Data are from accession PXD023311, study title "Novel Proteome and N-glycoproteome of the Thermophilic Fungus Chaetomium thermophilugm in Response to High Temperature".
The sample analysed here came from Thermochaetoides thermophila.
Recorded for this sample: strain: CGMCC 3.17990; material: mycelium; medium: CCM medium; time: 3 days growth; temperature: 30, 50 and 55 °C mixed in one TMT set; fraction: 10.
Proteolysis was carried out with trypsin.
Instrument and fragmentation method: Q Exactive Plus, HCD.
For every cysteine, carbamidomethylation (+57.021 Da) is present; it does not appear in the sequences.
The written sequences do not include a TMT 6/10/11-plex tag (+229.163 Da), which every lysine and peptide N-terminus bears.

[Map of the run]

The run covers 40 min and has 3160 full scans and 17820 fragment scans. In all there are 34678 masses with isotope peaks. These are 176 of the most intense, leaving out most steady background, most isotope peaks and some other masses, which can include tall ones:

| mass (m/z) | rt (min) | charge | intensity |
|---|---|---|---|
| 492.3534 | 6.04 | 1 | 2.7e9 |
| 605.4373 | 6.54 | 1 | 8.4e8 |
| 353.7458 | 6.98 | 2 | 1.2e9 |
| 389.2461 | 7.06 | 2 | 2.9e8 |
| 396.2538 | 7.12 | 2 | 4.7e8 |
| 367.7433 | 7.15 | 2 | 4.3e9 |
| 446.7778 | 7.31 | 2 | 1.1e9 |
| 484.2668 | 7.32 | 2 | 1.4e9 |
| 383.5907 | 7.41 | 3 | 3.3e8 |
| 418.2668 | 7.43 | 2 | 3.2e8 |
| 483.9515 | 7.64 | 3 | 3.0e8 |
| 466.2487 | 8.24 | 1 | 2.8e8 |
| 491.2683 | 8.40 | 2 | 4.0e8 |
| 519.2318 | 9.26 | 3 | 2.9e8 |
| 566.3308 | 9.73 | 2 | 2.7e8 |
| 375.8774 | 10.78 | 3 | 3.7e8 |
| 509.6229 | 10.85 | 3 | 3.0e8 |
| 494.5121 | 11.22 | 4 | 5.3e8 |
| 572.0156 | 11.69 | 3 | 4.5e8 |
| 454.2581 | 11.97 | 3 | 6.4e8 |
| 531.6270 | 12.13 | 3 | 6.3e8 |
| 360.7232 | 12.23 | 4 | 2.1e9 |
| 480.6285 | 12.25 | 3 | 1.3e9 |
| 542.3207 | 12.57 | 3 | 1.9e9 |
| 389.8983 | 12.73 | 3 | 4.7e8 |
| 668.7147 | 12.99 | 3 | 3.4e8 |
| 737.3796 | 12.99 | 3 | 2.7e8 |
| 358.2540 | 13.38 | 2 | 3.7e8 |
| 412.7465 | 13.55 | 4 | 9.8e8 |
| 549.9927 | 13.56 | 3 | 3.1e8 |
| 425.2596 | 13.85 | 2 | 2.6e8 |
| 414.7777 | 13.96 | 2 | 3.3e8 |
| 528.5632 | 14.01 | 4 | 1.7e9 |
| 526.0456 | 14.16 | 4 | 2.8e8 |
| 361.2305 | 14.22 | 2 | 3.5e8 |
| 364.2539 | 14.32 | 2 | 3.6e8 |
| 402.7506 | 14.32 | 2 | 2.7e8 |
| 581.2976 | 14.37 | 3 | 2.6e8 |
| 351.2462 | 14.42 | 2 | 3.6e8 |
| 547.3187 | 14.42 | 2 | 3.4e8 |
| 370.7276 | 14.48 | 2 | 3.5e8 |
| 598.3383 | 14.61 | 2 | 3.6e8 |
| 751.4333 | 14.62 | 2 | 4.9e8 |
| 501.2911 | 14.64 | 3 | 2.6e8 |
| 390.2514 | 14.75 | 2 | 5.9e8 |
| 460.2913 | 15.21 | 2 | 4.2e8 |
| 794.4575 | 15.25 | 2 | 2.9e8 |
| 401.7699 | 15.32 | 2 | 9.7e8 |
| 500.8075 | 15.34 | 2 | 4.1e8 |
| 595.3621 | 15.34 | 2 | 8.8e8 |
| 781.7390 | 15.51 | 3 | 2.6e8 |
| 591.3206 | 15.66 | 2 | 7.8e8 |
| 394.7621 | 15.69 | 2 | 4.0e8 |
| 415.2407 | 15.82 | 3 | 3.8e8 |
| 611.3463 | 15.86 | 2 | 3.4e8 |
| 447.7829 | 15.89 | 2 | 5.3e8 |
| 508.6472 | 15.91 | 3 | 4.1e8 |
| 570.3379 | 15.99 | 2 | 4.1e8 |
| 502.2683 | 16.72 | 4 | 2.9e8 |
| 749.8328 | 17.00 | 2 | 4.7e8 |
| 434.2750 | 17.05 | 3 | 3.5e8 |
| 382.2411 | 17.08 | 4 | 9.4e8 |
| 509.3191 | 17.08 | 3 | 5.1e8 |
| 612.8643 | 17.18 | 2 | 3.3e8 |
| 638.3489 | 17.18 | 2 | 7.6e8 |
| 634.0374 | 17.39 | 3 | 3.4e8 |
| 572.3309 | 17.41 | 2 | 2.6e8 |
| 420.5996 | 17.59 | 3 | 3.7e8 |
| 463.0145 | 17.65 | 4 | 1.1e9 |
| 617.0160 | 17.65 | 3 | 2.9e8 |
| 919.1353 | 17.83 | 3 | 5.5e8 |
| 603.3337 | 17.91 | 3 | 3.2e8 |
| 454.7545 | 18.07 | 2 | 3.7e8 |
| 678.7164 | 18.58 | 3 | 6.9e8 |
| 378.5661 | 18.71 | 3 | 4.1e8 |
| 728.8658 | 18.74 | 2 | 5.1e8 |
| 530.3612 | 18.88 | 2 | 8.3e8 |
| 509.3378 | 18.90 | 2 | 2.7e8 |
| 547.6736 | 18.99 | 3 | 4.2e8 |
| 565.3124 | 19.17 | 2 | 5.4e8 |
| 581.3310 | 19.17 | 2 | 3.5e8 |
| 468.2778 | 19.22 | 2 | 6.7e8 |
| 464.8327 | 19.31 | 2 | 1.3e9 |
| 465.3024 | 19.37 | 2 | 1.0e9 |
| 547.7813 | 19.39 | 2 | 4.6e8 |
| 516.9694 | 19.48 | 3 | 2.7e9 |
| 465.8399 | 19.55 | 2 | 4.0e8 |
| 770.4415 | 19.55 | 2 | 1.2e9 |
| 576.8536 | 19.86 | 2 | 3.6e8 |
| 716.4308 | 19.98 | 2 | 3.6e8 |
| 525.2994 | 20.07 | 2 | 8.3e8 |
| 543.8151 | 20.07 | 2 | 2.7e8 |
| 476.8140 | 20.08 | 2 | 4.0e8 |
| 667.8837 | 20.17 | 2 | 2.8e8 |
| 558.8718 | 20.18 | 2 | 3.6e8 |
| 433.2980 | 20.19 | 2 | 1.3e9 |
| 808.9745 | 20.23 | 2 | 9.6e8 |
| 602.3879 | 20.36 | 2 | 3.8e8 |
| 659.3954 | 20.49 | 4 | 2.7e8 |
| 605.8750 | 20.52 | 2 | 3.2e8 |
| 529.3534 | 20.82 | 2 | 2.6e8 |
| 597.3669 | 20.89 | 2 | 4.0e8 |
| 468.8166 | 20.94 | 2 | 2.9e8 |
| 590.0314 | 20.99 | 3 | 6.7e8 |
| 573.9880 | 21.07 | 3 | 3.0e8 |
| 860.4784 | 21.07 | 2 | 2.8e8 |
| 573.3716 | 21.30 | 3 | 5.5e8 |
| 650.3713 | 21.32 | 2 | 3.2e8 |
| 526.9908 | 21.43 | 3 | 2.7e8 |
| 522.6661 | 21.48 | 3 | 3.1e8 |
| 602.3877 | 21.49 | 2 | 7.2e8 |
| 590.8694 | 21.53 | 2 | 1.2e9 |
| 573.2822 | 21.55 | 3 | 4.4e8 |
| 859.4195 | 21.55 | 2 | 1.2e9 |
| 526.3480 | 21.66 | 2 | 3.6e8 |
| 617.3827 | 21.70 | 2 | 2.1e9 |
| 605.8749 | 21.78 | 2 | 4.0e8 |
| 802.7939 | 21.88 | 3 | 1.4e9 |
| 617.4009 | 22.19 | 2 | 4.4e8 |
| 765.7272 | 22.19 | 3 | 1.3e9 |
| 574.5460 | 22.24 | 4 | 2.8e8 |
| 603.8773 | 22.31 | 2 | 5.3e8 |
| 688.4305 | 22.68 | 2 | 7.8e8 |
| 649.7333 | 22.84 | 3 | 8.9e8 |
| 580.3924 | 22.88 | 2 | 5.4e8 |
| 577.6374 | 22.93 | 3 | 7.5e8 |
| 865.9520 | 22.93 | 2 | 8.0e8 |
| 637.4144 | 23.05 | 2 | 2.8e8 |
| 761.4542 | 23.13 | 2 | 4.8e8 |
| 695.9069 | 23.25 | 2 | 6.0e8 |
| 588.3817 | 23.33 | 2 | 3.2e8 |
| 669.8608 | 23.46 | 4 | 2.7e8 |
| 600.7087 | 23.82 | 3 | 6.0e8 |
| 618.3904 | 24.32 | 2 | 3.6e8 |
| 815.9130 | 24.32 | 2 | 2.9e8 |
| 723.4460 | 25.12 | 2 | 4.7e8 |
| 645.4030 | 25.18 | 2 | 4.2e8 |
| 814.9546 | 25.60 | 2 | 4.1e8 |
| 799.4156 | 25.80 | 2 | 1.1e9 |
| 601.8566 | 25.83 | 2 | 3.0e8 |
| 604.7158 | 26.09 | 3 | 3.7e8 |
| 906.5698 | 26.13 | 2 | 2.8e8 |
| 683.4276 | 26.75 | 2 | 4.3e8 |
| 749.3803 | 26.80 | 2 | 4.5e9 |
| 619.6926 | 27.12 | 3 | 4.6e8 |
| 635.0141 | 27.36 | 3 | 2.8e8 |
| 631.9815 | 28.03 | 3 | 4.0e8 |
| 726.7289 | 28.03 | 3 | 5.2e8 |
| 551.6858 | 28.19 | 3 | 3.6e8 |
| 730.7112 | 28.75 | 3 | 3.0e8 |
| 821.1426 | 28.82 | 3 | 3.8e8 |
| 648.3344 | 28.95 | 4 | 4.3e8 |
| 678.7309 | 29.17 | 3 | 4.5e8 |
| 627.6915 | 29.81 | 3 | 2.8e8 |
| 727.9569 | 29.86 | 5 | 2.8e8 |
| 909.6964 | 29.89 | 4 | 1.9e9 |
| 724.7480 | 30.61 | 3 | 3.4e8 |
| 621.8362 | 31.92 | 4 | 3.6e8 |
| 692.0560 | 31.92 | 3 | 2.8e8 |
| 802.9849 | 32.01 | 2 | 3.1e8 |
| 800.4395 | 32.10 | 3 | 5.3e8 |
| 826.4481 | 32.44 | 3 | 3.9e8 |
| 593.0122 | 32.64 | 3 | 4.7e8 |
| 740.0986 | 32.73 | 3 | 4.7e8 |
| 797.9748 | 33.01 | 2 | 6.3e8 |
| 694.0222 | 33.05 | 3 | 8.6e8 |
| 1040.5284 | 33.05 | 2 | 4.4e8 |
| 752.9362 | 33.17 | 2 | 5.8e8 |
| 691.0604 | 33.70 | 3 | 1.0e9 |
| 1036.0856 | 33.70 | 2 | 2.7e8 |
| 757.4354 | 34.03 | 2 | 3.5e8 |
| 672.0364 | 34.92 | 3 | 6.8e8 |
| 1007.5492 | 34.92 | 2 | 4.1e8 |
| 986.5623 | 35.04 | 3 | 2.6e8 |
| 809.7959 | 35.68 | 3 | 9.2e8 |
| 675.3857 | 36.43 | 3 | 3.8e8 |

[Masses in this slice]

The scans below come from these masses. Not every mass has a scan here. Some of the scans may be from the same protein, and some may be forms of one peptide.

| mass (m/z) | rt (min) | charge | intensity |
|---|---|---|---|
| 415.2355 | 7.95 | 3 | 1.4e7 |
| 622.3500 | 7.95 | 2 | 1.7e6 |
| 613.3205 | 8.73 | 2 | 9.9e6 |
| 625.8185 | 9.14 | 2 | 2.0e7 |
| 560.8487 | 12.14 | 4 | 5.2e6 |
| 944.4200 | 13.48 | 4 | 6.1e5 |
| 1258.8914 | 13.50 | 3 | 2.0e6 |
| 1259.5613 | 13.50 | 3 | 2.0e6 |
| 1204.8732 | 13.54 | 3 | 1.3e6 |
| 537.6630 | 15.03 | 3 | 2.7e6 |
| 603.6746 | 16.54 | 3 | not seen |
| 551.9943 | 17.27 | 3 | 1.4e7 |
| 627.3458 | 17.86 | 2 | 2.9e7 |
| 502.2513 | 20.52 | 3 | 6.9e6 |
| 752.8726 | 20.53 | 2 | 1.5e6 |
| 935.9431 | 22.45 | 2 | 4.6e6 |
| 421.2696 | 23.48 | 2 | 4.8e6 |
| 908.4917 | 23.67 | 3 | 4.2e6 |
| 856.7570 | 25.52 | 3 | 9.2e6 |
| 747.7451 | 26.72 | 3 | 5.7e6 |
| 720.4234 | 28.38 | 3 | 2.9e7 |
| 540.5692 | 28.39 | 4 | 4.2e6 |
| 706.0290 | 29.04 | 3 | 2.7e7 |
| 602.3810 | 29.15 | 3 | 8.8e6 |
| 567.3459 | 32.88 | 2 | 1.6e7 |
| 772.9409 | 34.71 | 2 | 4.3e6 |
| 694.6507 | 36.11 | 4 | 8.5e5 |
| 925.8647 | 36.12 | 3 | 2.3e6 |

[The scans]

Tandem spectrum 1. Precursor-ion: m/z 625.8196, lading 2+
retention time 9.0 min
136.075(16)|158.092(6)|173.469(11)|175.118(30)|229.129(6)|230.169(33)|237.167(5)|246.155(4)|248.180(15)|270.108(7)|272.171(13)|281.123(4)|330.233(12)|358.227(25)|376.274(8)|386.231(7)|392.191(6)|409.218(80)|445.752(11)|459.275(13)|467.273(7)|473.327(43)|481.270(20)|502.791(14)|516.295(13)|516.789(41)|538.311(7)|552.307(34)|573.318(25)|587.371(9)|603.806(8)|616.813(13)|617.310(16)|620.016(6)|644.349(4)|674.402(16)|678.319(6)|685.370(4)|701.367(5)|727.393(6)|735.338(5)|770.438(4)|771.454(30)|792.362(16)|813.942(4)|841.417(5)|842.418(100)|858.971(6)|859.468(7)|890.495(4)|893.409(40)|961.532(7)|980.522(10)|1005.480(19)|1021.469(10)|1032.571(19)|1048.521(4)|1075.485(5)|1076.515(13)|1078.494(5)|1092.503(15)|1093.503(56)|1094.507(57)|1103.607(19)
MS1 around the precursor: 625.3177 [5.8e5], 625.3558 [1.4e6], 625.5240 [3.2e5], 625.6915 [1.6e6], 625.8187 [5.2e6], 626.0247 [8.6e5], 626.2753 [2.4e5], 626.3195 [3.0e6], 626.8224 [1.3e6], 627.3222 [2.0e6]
Candidate: QTGGPGDYAR (99%)
Matched peaks:
ion	m/z
b7	842.418
y3	409.218
y9	893.409
intact tag	230.169
y1	175.118
b1	358.227
b4	573.318
b8	1005.480
y8	792.362
p-NH3²⁺	617.310
immonium Y	136.075
p-H2O²⁺	616.813
b9	1076.515
b2	459.275
b3	516.295
a1	330.233
internal PGD	270.108
y1-NH3	158.092
y3-NH3	392.191
y2-NH3	229.129
y6	678.319
b6	727.393
y7	735.338
a9	1048.521
y2	246.155

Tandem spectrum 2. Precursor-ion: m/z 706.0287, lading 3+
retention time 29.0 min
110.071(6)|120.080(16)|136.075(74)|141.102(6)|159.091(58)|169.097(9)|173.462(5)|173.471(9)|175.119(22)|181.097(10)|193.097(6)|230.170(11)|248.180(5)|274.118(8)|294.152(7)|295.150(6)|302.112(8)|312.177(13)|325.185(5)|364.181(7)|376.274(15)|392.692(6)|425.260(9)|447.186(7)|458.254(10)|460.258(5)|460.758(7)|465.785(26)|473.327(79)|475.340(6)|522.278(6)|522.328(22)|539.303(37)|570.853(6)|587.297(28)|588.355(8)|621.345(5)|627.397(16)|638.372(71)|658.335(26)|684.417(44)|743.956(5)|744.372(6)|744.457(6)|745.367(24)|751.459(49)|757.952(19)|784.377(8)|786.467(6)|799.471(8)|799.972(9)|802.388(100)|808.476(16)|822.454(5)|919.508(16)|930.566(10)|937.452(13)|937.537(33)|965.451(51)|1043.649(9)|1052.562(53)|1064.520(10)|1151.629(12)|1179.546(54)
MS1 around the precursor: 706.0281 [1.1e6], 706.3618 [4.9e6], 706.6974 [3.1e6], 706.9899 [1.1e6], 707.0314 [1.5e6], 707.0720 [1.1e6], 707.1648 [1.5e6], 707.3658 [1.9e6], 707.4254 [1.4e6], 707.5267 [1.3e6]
Candidate: NNEASGYVDWLVNIHR (99%)
Matched peaks:
ion	m/z
b6	802.388
immonium Y	136.075
y5	638.372
immonium W	159.091
b9	1179.546
y8	1052.562
b7	965.451
y6	751.459
y4	539.303
y7	937.537
b3	587.297
b4	658.335
b5	745.367
y1	175.119
a7	937.452
y2	312.177
y9	1151.629
intact tag	230.170
b2	458.254
b8	1064.520
y3	425.260
internal DW	302.112
b6-H2O	784.377
internal DW-CO	274.118
y7-NH3²⁺	460.758
y2-NH3	295.150
y4-NH3	522.278
immonium H	110.071
y5-NH3	621.345

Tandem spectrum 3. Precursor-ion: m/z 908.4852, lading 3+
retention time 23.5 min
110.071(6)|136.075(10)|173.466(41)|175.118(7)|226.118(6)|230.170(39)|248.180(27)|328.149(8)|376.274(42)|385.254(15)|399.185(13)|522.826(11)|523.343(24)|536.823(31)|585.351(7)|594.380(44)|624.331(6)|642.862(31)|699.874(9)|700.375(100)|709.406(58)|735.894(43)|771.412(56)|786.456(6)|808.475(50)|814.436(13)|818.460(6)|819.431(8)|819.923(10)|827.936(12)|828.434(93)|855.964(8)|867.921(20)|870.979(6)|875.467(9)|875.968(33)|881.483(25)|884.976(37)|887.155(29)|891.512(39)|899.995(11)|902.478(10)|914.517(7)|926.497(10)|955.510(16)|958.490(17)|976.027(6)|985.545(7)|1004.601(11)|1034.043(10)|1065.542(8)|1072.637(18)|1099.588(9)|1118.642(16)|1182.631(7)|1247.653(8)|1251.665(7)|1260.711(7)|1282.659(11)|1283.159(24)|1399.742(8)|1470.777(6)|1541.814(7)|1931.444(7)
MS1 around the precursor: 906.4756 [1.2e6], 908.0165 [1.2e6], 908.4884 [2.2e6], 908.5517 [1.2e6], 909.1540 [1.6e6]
Candidate: EKLNEPDDAANLM(ox)VDAFK (99%)
Matched peaks:
ion	m/z
b8²⁺	700.375
b11²⁺	828.434
y4	709.406
b10²⁺	771.412
y5	808.475
y3	594.380
b9²⁺	735.894
y1	376.274
y6-CH4SO	891.512
intact tag	230.170
b12²⁺	884.976
b12-H2O²⁺	875.968
b7²⁺	642.862
b5²⁺	536.823
p-CH4SO³⁺	887.155
y2	523.343
b5	1072.637
b13²⁺	958.490
y8-CH4SO	1118.642
y6	955.510
y7-CH4SO	1004.601
b11-NH3²⁺	819.923
p-H2O³⁺	902.478
b8	1399.742
b15²⁺	1065.542
b11-H2O²⁺	819.431
b6²⁺	585.351
b10	1541.814
y10-CH4SO	1260.711
y8	1182.631
b9	1470.777

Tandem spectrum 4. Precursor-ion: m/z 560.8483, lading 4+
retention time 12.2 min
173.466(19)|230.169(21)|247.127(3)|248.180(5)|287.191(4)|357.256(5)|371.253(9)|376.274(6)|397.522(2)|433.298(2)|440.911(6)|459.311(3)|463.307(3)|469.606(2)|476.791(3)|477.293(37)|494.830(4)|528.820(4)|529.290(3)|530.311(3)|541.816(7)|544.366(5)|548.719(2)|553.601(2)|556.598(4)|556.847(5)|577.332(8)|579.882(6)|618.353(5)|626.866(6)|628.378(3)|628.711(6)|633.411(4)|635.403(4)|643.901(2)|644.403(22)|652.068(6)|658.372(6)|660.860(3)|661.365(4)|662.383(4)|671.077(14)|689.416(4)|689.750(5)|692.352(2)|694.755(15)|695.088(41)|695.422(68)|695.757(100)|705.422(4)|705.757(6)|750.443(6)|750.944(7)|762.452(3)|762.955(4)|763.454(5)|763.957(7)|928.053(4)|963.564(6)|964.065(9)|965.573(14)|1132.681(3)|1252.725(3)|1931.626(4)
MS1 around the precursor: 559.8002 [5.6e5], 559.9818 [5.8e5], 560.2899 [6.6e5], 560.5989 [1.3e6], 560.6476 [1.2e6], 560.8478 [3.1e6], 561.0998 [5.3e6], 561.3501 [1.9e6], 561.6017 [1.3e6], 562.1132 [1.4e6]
Candidate: GPKPDEAVAKPSK (99%)
Matched peaks:
ion	m/z
b5²⁺	477.293
y8²⁺	644.403
intact tag	230.169
b3²⁺	371.253
b7²⁺	577.332
b6²⁺	541.816
y10²⁺ M+1	750.944
y1	376.274
y12³⁺	652.068
b8²⁺	626.866
y10²⁺	750.443
y7²⁺	579.882
y6²⁺	544.366
b8-NH3²⁺	618.353
b9²⁺	662.383
y5²⁺	494.830
y8-H2O²⁺	635.403
b1	287.191
y4²⁺	459.311
b8	1252.725
y2	463.307

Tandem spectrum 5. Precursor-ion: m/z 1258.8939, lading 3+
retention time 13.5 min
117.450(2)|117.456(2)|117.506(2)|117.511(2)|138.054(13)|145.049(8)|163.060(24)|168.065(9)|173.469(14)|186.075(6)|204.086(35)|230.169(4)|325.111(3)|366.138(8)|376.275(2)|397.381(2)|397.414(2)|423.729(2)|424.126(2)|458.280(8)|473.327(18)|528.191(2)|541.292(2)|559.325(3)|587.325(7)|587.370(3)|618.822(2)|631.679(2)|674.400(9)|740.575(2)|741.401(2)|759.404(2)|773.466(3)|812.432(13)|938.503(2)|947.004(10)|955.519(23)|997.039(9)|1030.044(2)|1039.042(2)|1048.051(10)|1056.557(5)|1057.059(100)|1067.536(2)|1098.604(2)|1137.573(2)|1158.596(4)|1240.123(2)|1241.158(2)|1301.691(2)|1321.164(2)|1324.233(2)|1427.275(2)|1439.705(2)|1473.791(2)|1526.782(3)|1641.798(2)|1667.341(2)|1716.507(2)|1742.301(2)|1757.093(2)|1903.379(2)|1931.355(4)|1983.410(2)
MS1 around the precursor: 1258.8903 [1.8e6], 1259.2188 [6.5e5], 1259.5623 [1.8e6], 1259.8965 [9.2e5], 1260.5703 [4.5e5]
Candidate: LDEPGAPNN(HexNAc2Hex9)VSNPK (90%)
Matched peaks:
ion	m/z
Y1²⁺	1057.059
oxonium HexNAc	204.086
Y0²⁺	955.519
y2	473.327
oxonium HexNAc fragment	138.054
b6	812.432
y4	674.400
oxonium HexNAc-2H2O	168.065
b2	458.280
oxonium HexHexNAc	366.138
b3	587.325
oxonium HexNAc-H2O	186.075
Y2²⁺	1158.596
intact tag	230.169
y3	587.370
y5	773.466
a3	559.325
b5	741.401
y1	376.275
oxonium Hex2HexNAc	528.191
b9	1137.573
y8-NH3²⁺	541.292
y8	1098.604

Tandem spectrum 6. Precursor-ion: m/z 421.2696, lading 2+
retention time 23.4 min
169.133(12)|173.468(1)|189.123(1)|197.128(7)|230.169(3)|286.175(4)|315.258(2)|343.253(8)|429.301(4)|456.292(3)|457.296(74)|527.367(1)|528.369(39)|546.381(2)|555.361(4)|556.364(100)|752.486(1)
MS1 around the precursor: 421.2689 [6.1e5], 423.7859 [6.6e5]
Candidate: no confident match

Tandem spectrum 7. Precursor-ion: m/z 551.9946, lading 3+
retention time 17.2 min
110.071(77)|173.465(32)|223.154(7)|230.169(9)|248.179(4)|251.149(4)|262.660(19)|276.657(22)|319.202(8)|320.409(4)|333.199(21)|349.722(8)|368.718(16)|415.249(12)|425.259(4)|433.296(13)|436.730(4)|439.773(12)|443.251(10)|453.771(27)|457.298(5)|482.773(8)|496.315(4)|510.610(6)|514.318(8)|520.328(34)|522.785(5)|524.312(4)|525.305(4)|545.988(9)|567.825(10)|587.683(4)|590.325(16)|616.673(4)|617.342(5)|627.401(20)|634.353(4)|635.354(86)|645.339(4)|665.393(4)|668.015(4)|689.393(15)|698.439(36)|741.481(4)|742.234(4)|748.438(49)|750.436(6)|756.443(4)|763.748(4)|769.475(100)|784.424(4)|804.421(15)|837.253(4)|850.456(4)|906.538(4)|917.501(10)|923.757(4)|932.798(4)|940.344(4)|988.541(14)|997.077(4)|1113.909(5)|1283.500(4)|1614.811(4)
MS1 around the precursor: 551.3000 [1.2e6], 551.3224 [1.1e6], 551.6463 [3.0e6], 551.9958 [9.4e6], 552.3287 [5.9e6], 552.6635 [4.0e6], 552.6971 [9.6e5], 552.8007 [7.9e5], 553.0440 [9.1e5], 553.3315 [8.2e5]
Candidate: NIGIAAHIDSGK (99%)
Matched peaks:
ion	m/z
b6	769.475
y4	635.354
immonium H	110.071
y5	748.438
b5	698.439
y3	520.328
b7²⁺	453.771
b4	627.401
y2	433.296
b9²⁺	567.825
y6²⁺	443.251
intact tag	230.169
p-H2O³⁺	545.988
b3	514.318
internal HI-CO	223.154
b2	457.298
y4-H2O	617.342
b7	906.538
a6	741.481
internal HI	251.149
Apparently also in the isolation window: GQHLALDVGGSTLR, charge 3, m/z 551.65; its peaks: b2 415.249, y6 590.325, b4 665.393, y7 689.393, y8 804.421, y9 917.501, y10 988.541

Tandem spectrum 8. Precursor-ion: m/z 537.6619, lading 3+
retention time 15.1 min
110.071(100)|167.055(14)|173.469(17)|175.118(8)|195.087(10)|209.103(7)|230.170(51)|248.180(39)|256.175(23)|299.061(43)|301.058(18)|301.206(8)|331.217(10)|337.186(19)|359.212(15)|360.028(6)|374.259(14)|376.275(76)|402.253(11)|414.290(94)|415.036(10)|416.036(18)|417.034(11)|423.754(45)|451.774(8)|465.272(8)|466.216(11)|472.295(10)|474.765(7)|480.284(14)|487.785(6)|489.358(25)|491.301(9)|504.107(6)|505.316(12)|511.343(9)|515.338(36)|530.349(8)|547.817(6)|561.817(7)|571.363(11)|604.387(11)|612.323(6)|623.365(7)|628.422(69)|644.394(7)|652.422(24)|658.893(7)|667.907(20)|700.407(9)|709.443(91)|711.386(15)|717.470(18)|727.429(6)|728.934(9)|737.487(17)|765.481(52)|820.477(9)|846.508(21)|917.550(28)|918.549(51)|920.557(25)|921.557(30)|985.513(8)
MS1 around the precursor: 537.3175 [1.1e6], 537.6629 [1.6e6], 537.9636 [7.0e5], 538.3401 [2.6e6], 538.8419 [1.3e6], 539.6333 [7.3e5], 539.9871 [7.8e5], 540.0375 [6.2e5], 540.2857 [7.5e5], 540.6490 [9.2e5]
Candidate: TALLHHGYLK (99%)
Matched peaks:
ion	m/z
immonium H	110.071
y4	709.443
y1	376.275
b4	628.422
b5	765.481
intact tag	230.170
y5²⁺	423.754
b3	515.338
y2	489.358
y3	652.422
y5	846.508
a5	737.487
b7²⁺	480.284
a2	374.259
b2	402.253
b1	331.217
internal HG	195.087
b6²⁺	451.774
b8²⁺	561.817

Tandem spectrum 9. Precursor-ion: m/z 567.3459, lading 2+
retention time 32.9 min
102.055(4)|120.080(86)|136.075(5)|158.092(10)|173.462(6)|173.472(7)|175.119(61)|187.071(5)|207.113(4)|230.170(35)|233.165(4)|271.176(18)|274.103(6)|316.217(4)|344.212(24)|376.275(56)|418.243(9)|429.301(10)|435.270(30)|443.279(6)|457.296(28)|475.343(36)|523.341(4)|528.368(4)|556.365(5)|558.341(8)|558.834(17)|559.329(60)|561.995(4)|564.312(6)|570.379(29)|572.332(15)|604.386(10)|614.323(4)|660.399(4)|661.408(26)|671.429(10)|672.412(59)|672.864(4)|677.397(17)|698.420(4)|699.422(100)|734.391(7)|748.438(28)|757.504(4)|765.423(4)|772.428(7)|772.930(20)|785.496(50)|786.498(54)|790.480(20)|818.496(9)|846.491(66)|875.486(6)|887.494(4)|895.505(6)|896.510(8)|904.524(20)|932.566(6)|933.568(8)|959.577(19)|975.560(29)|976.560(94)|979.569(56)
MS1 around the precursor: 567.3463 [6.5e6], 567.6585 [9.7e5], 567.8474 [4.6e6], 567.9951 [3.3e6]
Candidate: NILEFLR (99%)
Matched peaks:
ion	m/z
b4	699.422
immonium F	120.080
b5	846.491
y1	175.119
intact tag	230.170
y3	435.270
b3	570.379
b2	457.296
b1	344.212
y6	790.480
b6	959.577
y2-NH3	271.176
y5	677.397
p-NH3²⁺	558.834
a2	429.301
a4	671.429
y1-NH3	158.092
a5	818.496
y3-NH3	418.243
p-H2O²⁺	558.341
y4	564.312
a1	316.217
immonium E	102.055

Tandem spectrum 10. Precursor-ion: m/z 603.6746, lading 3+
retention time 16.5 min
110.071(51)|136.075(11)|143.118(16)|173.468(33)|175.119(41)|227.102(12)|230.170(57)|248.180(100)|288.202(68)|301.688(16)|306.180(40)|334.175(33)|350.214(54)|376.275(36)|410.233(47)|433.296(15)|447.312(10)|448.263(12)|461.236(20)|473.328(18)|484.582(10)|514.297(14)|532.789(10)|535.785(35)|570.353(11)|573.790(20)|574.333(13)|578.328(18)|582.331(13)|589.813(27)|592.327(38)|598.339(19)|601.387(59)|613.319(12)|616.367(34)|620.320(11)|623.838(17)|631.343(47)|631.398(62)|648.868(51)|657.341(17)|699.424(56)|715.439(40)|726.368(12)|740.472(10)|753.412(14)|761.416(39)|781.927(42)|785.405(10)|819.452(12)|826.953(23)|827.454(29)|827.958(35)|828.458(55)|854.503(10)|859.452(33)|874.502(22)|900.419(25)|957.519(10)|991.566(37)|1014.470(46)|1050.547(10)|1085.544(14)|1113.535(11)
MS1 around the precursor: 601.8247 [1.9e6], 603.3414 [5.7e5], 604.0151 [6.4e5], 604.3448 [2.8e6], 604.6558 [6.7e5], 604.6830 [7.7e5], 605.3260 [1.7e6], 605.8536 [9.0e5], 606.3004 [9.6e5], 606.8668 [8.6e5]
Candidate: AMIAVHGPGDPTGK (90%)
Matched peaks:
ion	m/z
y4	631.398
intact tag	230.170
immonium H	110.071
b5	715.439
y1	376.275
b4	616.367
b10²⁺	589.813
y11-H2O²⁺	623.838
y2	433.296
y8	957.519

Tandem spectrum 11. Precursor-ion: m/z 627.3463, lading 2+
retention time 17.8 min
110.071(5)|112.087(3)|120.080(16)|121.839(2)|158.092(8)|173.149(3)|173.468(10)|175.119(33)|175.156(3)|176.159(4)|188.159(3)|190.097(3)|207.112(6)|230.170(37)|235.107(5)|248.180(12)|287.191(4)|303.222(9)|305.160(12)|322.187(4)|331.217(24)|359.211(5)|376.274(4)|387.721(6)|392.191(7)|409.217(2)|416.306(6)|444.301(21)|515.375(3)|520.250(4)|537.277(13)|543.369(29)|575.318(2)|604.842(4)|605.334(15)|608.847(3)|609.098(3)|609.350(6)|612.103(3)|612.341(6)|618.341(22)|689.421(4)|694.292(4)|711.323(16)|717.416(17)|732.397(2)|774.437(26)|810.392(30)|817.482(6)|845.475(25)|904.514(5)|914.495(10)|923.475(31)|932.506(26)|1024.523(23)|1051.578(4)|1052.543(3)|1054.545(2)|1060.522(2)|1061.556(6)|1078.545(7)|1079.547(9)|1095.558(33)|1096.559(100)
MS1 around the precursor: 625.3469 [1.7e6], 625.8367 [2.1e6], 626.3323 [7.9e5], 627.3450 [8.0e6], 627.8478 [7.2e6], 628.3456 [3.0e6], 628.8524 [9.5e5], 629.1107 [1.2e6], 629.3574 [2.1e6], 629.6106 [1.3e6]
Candidate: no confident match

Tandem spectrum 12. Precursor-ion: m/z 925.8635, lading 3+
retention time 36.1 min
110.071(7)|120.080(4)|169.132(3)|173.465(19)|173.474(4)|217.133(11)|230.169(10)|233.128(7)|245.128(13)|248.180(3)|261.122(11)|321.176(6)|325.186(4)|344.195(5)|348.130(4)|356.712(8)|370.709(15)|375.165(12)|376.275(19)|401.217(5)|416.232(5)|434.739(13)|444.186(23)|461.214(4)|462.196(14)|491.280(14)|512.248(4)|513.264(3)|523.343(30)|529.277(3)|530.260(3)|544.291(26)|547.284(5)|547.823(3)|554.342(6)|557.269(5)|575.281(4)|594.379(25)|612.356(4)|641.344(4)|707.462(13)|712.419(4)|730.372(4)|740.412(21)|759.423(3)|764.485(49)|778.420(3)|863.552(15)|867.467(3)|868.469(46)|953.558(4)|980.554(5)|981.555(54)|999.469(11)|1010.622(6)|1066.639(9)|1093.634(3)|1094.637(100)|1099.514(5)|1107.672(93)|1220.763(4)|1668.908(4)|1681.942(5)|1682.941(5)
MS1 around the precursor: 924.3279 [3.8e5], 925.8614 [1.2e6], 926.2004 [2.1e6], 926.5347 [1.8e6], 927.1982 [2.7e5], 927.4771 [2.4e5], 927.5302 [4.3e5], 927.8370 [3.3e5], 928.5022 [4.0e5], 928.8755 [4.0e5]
Candidate: GEQPVQLLPYNSLPFVGLAFK (99%)
Matched peaks:
ion	m/z
b8	1094.637
y8	1107.672
b7	981.555
y5	764.485
b6	868.469
y2	523.343
b3	544.291
y3	594.379
b5	740.412
y1	376.275
y6	863.552
internal PYNS	462.196
internal PF	245.128
y4	707.462
internal PYN	375.165
internal PF-CO	217.133
internal PY	261.122
intact tag	230.169
a8	1066.639
internal PY-CO	233.128
y8²⁺	554.342
y7	1010.622
internal PFVG	401.217
y13 M+1	1682.941
internal PFV	344.195
b2	416.232
y13	1681.942
b4	641.344
a5	712.419
internal QPV	325.186
b13	1668.908
a7	953.558
y9	1220.763
immonium F	120.080
internal PYNSL	575.281

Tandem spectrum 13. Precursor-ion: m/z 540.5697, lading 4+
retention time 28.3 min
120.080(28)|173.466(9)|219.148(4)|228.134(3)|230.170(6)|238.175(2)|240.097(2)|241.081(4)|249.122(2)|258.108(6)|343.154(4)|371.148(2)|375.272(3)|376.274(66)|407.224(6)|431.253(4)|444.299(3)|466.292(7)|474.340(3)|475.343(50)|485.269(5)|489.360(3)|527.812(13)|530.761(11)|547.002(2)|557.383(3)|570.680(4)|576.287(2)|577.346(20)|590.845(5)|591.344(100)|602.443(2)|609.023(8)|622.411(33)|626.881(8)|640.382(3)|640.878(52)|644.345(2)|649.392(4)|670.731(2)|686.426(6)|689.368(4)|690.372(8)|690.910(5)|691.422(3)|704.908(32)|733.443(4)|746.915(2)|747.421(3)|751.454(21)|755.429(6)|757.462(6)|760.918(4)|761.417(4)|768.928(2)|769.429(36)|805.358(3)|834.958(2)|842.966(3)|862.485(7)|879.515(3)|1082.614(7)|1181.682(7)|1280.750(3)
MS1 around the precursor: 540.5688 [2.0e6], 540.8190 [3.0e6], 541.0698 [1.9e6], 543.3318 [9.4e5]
Candidate: SQRPDVGLVVQEFVK (99%)
Matched peaks:
ion	m/z
b9²⁺	591.344
y1	376.274
b10²⁺	640.878
y2	475.343
b12²⁺	769.429
y3	622.411
b11²⁺	704.908
immonium F	120.080
y4	751.454
y5-NH3	862.485
b9	1181.682
b8	1082.614
b5²⁺	407.224
internal QE	258.108
intact tag	230.170
b7²⁺	485.269
b12-NH3²⁺ M+1	761.417
b12-NH3²⁺	760.918
y4-H2O	733.443
y5-H2O²⁺	431.253
b13²⁺	842.966
y5	879.515
internal VQ	228.134
b10	1280.750
internal QE-H2O	240.097
y2²⁺	238.175

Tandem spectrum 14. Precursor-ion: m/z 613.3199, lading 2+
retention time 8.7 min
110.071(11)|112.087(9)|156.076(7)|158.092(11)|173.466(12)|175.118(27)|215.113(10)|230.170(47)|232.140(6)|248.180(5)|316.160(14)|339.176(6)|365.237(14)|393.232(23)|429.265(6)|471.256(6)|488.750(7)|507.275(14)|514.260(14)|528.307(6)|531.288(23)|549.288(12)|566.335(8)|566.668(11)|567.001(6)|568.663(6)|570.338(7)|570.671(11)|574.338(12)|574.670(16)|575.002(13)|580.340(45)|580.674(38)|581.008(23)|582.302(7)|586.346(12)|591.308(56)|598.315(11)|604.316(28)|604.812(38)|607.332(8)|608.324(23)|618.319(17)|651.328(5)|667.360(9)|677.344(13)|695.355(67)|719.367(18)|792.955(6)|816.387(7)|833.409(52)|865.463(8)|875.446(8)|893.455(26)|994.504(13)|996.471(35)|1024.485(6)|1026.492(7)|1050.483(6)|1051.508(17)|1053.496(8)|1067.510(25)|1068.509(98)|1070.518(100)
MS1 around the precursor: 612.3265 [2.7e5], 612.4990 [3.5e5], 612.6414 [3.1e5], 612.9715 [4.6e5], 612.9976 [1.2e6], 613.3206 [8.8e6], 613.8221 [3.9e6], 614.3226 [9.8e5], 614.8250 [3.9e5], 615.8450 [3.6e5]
Candidate: YNTSPTTGR (99%)
Matched peaks:
ion	m/z
b4	695.355
y8	833.409
intact tag	230.170
p-NH3²⁺	604.812
p-H2O²⁺	604.316
y1	175.118
b6	893.455
b1	393.232
y5	531.288
b3	608.324
y7	719.367
y6	618.319
y5-NH3	514.260
b2	507.275
y3-NH3	316.160
a1	365.237
b7	994.504
b4-H2O	677.344
y1-NH3	158.092
y2-NH3	215.113
immonium R-NH3	112.087
a4	667.360
a6	865.463
b6-H2O	875.446
y8-NH3	816.387
y2	232.140

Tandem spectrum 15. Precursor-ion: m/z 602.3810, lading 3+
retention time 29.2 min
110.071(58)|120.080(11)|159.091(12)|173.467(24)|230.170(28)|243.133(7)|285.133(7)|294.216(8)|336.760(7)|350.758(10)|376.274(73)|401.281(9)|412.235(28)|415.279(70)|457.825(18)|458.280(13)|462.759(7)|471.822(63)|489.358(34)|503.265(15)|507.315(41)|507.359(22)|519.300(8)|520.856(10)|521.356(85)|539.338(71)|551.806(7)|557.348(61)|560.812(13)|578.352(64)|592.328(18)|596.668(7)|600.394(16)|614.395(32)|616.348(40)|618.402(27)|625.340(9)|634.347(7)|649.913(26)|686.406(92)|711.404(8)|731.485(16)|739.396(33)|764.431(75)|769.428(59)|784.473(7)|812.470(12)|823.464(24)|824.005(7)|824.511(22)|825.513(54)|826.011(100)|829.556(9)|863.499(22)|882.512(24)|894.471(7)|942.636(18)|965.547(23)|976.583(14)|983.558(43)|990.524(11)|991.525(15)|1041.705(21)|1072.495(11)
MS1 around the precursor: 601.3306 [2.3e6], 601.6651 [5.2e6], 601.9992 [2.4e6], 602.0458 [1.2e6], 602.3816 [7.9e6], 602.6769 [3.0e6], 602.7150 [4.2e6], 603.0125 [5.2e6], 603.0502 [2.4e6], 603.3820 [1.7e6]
Candidate: KIELVWAMK (99%)
Matched peaks:
ion	m/z
b5²⁺	521.356
y4	764.431
y1	376.274
b3²⁺	415.279
y3	578.352
b4²⁺	471.822
y2	507.315
b6²⁺	614.395
intact tag	230.170
b7²⁺	649.913
y5	863.499
b5	1041.705
b4	942.636
y6	976.583
immonium W	159.091
b2²⁺	350.758
b3	829.556
b1²⁺	294.216
Apparently also in the isolation window: DLVPDLTHFYK, charge 3, m/z 602.68; its peaks: b2 458.280, y2 539.338, b3 557.348, y3 686.406, b5 769.428, y4 823.464, b6 882.512, b7 983.558

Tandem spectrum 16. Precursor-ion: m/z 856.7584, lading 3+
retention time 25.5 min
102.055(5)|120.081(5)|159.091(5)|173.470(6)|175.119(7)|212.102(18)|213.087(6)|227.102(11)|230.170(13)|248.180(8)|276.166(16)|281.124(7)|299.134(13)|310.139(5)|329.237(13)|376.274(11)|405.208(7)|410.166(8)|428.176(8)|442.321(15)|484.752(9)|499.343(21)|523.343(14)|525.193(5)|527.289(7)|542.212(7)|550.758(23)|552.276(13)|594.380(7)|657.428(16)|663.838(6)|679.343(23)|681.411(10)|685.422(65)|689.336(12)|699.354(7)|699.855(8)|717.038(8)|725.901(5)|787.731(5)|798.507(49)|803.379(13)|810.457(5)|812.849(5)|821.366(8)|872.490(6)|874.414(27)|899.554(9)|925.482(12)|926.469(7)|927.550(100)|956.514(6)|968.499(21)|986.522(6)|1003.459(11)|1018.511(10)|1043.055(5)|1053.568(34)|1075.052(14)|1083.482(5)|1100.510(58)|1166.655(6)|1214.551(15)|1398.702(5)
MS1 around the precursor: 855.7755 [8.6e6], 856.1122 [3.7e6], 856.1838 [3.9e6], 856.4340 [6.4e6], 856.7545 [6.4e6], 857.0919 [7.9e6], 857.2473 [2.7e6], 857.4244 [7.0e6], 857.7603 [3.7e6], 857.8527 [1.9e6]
Candidate: VIGWIEPNSENPEANHFETR (99%)
Matched peaks:
ion	m/z
b6	927.550
b4	685.422
y9	1100.510
b5	798.507
y7	874.414
y9²⁺	550.758
b3	499.343
internal PN	212.102
y2	276.166
a4	657.428
y10	1214.551
b2	442.321
intact tag	230.170
b1	329.237
y6	803.379
y4	552.276
internal PNS	299.134
y5	689.336
y8	1003.459
internal EP	227.102
a6	899.554
y14²⁺	821.366
internal EPNS	428.176
y1	175.119
internal PNS-H2O	281.124
y3	405.208
immonium F	120.081
y9-NH3	1083.482
y14-NH3²⁺	812.849
immonium W	159.091
immonium E	102.055

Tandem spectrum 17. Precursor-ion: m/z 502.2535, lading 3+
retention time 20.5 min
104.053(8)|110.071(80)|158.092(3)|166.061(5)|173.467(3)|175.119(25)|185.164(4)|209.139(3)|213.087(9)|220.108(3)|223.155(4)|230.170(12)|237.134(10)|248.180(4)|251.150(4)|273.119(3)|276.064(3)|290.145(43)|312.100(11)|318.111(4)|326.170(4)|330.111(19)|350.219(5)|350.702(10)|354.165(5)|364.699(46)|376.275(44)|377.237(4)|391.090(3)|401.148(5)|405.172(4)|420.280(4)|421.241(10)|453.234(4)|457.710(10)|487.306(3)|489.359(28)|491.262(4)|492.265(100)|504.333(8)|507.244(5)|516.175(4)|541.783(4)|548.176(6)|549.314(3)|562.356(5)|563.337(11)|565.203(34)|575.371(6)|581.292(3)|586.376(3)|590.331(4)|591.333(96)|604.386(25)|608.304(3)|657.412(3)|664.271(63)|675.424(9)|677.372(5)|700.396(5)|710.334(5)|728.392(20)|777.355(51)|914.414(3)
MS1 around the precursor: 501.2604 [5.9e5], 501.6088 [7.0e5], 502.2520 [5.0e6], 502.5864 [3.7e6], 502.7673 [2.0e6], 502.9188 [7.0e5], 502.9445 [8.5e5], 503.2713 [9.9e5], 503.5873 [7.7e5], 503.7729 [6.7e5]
Candidate: FDVHLVCDDR (90%)
Matched peaks:
ion	m/z
b2	492.265
b3	591.333
immonium H	110.071
y5	664.271
y6	777.355
b4²⁺	364.699
y2	290.145
y4	565.203
y1	175.119
b4	728.392
intact tag	230.170
a3	563.337
internal VH	237.134
y7²⁺	457.710
b5²⁺	421.241
y4-NH3	548.176
y8²⁺	507.244
a4	700.396
internal VHL	350.219
internal HL	251.150
b7-H2O²⁺	541.783
b1	377.237
y3	405.172
internal HL-CO	223.155
y7	914.414
b8²⁺	608.304
y2-NH3	273.119
internal CDD	391.090
y1-NH3	158.092
internal VH-CO	209.139
internal CD	276.064

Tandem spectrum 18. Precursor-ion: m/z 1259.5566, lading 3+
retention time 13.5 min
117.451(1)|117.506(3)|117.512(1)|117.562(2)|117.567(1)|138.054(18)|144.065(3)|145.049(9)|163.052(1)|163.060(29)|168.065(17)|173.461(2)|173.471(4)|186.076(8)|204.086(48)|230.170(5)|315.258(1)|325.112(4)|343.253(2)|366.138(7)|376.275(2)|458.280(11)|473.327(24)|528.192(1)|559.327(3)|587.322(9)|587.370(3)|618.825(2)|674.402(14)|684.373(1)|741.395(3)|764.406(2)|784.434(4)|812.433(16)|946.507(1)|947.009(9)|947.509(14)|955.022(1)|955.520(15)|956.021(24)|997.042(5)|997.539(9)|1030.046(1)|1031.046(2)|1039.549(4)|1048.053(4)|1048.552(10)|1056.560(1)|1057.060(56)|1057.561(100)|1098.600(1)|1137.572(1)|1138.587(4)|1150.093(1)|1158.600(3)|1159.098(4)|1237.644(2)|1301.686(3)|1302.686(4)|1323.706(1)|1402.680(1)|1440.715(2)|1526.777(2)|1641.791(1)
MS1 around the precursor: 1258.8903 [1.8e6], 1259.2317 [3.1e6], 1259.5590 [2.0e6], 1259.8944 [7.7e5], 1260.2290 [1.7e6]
Candidate: LDEPGAPNN(HexNAc2Hex9)VSNPK selected as M+2 (90%)
Matched peaks:
ion	m/z
Y1²⁺ M+1	1057.561
Y1²⁺	1057.060
oxonium HexNAc	204.086
Y0²⁺ M+1	956.021
y2	473.327
oxonium HexNAc fragment	138.054
oxonium HexNAc-2H2O	168.065
b6	812.433
Y0²⁺	955.520
y4	674.402
b2	458.280
b3	587.322
oxonium HexNAc-H2O	186.076
oxonium HexHexNAc	366.138
intact tag	230.170
Y2²⁺ M+1	1159.098
a6	784.434
y3	587.370
b5	741.395
a3	559.327
Y2²⁺	1158.600
oxonium HexNAc fragment	144.065
b1	343.253
y1	376.275
b9	1137.572
oxonium Hex2HexNAc	528.192
b4	684.373
y8	1098.600
a1	315.258
y11	1323.706

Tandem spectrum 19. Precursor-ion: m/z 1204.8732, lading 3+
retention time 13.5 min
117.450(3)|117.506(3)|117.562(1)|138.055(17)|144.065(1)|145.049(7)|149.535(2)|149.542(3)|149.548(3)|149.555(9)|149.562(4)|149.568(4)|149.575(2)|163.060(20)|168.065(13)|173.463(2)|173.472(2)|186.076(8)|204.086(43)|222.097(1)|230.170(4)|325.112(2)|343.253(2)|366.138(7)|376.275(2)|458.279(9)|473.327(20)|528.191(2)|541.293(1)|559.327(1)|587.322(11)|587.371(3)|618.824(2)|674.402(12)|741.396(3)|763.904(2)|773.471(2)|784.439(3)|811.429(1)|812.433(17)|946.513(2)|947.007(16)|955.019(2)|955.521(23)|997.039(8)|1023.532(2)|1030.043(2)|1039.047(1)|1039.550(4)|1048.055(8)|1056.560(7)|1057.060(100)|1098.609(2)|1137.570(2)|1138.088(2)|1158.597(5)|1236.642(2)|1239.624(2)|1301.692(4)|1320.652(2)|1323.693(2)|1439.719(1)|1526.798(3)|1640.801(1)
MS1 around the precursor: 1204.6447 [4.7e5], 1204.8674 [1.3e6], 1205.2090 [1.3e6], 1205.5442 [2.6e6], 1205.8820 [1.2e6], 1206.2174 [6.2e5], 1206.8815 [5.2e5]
Candidate: LDEPGAPNN(HexNAc2Hex8)VSNPK (90%)
Matched peaks:
ion	m/z
Y1²⁺	1057.060
oxonium HexNAc	204.086
Y0²⁺	955.521
y2	473.327
oxonium HexNAc fragment	138.055
b6	812.433
oxonium HexNAc-2H2O	168.065
y4	674.402
b3	587.322
b2	458.279
oxonium HexNAc-H2O	186.076
oxonium HexHexNAc	366.138
Y2²⁺	1158.597
intact tag	230.170
b5	741.396
a6	784.439
y3	587.371
b10	1236.642
Y3²⁺	1239.624
y1	376.275
Y4²⁺	1320.652
y8	1098.609
oxonium Hex2HexNAc	528.191
b1	343.253
b9	1137.570
b8	1023.532
y5	773.471
a3	559.327
oxonium HexNAc fragment	144.065
y8-NH3²⁺	541.293

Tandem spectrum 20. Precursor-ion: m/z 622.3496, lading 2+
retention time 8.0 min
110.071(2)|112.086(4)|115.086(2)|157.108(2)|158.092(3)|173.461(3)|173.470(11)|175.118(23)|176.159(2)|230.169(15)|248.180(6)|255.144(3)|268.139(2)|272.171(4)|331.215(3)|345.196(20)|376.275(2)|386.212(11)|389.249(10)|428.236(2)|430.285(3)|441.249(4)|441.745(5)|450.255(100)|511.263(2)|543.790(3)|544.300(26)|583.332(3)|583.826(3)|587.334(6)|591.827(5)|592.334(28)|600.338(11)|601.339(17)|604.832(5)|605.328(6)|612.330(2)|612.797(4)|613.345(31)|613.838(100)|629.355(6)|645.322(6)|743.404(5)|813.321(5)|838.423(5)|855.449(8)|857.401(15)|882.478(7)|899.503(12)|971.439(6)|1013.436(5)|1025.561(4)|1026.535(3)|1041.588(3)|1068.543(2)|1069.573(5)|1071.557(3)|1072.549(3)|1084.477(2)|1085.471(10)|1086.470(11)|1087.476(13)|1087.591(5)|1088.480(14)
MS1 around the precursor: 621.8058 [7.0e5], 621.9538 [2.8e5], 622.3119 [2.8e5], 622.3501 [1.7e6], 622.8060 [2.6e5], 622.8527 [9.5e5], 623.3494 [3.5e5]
Candidate: DQRPELTR (70%)
Matched peaks:
ion	m/z
y7²⁺	450.255
p-NH3²⁺	613.838
p-H2O²⁺	613.345
y1	175.118
b1	345.196
intact tag	230.169
y7	899.503
y3	389.249
b5	855.449
y7-NH3	882.478
b3	629.355
y7-NH3²⁺	441.745
b5-NH3	838.423
b7	1069.573
y7-H2O²⁺	441.249
immonium R-NH3	112.086
y1-NH3	158.092
a7	1041.588
internal QRPE	511.263
y1-H2O	157.108
b3-NH3	612.330

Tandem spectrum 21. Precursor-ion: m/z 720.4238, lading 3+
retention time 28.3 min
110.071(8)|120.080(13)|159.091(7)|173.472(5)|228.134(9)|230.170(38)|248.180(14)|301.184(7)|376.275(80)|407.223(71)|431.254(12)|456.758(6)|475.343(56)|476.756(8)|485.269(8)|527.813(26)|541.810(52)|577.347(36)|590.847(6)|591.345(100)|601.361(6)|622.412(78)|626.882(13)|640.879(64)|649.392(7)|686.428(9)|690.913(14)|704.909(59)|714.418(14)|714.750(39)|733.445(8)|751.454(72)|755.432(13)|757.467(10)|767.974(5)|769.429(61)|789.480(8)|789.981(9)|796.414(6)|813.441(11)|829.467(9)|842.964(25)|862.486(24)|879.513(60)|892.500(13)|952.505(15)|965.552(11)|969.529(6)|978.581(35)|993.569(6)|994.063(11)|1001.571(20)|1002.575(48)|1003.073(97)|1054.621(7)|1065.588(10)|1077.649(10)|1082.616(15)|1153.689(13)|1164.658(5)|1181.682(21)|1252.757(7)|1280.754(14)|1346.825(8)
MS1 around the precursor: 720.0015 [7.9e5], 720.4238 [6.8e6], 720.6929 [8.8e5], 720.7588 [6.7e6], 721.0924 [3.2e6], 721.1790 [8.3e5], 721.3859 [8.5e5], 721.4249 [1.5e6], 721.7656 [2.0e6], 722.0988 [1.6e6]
Same neutral mass as scan 13, in a different charge state and at about the same time. Shared peaks include scan 13's b11²⁺, b12²⁺, b13²⁺, y1, y2, y3, y4 and y5.
Candidate: SQRPDVGLVVQEFVK (99%)
Matched peaks:
ion	m/z
b9²⁺	591.345
y1	376.275
y3	622.412
y4	751.454
b5²⁺	407.223
b10²⁺	640.879
b12²⁺	769.429
y5	879.513
b11²⁺	704.909
y2	475.343
b8²⁺	541.810
p-NH3³⁺	714.750
intact tag	230.170
y6	978.581
b13²⁺	842.964
y5-NH3	862.486
b9	1181.682
b7-NH3	952.505
b8	1082.616
p-H2O³⁺	714.418
b10	1280.754
immonium F	120.080
b14²⁺	892.500
a9	1153.689
y5-H2O²⁺	431.254
b5	813.441
y7	1077.649
b8-NH3	1065.588
internal VQ	228.134
y10	1346.825
b7-NH3²⁺	476.756
b7²⁺	485.269
y4-H2O	733.445
b3²⁺	301.184
a8	1054.621
a10	1252.757
b6²⁺	456.758
b5-NH3	796.414
b7	969.529
b3	601.361
b9-NH3	1164.658

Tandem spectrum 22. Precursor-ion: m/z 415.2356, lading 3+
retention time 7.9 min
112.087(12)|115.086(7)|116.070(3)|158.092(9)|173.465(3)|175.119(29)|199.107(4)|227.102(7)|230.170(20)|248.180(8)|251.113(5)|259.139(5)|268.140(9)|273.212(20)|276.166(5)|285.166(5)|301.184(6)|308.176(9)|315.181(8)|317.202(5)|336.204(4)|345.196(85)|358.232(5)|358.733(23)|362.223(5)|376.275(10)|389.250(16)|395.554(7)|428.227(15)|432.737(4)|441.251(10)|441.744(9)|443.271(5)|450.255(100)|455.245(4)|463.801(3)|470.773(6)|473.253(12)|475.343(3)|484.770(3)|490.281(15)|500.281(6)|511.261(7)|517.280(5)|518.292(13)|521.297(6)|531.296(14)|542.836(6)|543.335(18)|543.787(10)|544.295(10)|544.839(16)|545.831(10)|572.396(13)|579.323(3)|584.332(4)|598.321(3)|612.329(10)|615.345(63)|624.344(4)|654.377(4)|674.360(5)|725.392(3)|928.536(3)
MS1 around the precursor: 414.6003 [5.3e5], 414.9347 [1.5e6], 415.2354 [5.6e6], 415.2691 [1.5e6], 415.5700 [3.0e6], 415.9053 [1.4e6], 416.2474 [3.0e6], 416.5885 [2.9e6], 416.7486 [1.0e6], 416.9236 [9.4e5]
Candidate: DQRPELTR (99%)
Matched peaks:
ion	m/z
y7²⁺	450.255
b1	345.196
y5	615.345
y1	175.119
intact tag	230.170
y3	389.250
b5²⁺	428.227
y4	518.292
b2	473.253
immonium R-NH3	112.087
b3-NH3	612.329
y7-H2O²⁺	441.251
y7-NH3²⁺	441.744
y5²⁺	308.176
y1-NH3	158.092
b3²⁺	315.181
internal QRPE	511.261
internal PE	227.102
y4-H2O	500.281
internal QR	285.166
a1	317.202
y2	276.166
y2-NH3	259.139
b2-H2O	455.245
internal PE-CO	199.107
y5-NH3	598.321
b6²⁺	484.770

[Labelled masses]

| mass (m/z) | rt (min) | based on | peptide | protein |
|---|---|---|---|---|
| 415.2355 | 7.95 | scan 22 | DQRPELTR | Putative ER to golgi transport protein (G0S2F3) |
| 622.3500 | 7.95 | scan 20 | DQRPELTR (uncertain) | Putative ER to golgi transport protein (G0S2F3), if the peptide is right |
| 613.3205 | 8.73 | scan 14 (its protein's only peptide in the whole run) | YNTSPTTGR | Enoyl-CoA hydratase domain-containing protein 3, mitochondrial (G0SC26) (rests on one peptide) |
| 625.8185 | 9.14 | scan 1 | QTGGPGDYAR | MEF1 |
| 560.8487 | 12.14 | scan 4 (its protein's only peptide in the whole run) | GPKPDEAVAKPSK | ATP-dependent RNA helicase (G0RYU9) (rests on one peptide) |
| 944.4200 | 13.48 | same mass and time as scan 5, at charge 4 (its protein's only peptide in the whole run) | LDEPGAPNN(HexNAc2Hex9)VSNPK | Dolichyl-diphosphooligosaccharide--protein glycosyltransferase subunit WBP1 (G0RZZ1) (rests on one peptide) |
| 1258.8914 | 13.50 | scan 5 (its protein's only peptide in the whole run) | LDEPGAPNN(HexNAc2Hex9)VSNPK | Dolichyl-diphosphooligosaccharide--protein glycosyltransferase subunit WBP1 (G0RZZ1) (rests on one peptide) |
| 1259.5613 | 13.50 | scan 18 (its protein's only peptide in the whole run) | LDEPGAPNN(HexNAc2Hex9)VSNPK selected as M+2 | Dolichyl-diphosphooligosaccharide--protein glycosyltransferase subunit WBP1 (G0RZZ1) (rests on one peptide) |
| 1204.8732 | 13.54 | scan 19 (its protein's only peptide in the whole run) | LDEPGAPNN(HexNAc2Hex8)VSNPK | Dolichyl-diphosphooligosaccharide--protein glycosyltransferase subunit WBP1 (G0RZZ1) (rests on one peptide) |
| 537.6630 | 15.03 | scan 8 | TALLHHGYLK | Putative FAD binding protein (G0RZR1) |
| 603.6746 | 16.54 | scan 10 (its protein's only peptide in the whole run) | AMIAVHGPGDPTGK | Transcription initiation factor tfiid-like protein (G0SBW3) (rests on one peptide) |
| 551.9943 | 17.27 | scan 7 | NIGIAAHIDSGK | MEF1 |
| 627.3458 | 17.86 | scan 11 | unknown | - |
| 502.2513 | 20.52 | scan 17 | FDVHLVCDDR | Putative FAD binding protein (G0RZR1) |
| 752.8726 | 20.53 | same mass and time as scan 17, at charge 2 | FDVHLVCDDR | Putative FAD binding protein (G0RZR1) |
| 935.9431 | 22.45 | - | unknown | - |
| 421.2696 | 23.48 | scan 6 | unknown | - |
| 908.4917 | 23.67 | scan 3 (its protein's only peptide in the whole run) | EKLNEPDDAANLM(ox)VDAFK | Vesicular-fusion protein sec17-like protein (G0S051) (rests on one peptide) |
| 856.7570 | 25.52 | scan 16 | VIGWIEPNSENPEANHFETR | MEF1 |
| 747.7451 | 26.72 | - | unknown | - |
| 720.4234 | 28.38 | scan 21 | SQRPDVGLVVQEFVK | Putative FAD binding protein (G0RZR1) |
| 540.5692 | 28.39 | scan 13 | SQRPDVGLVVQEFVK | Putative FAD binding protein (G0RZR1) |
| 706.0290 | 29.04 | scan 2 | NNEASGYVDWLVNIHR | Putative ER to golgi transport protein (G0S2F3) |
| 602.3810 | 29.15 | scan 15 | KIELVWAMK | Putative FAD binding protein (G0RZR1) |
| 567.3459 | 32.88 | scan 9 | NILEFLR | Putative ER to golgi transport protein (G0S2F3) |
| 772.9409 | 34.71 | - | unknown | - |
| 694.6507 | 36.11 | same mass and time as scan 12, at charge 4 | GEQPVQLLPYNSLPFVGLAFK | MEF1 |
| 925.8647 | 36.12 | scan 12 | GEQPVQLLPYNSLPFVGLAFK | MEF1 |

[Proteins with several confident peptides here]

- Scans 1, 7, 12 and 16: 4 peptides of Elongation factor G, mitochondrial (MEF1, G0SBX5, Chaetomium thermophilum). These scans cover residues 599-610, 889-909 and 1091-1120 of its 1292 residues.
- Scans 2, 9 and 22: 3 peptides of Putative ER to golgi transport protein (CTHT_0017030, G0S2F3, Chaetomium thermophilum). These scans cover residues 321-328, 904-910 and 943-958 of its 992 residues. Scan 20 may belong here too.
- Scans 8, 13, 15, 17 and 21: 4 peptides of Putative FAD binding protein (CTHT_0003860, G0RZR1, Chaetomium thermophilum). These scans cover residues 338-347, 506-514, 574-588 and 629-638 of its 640 residues.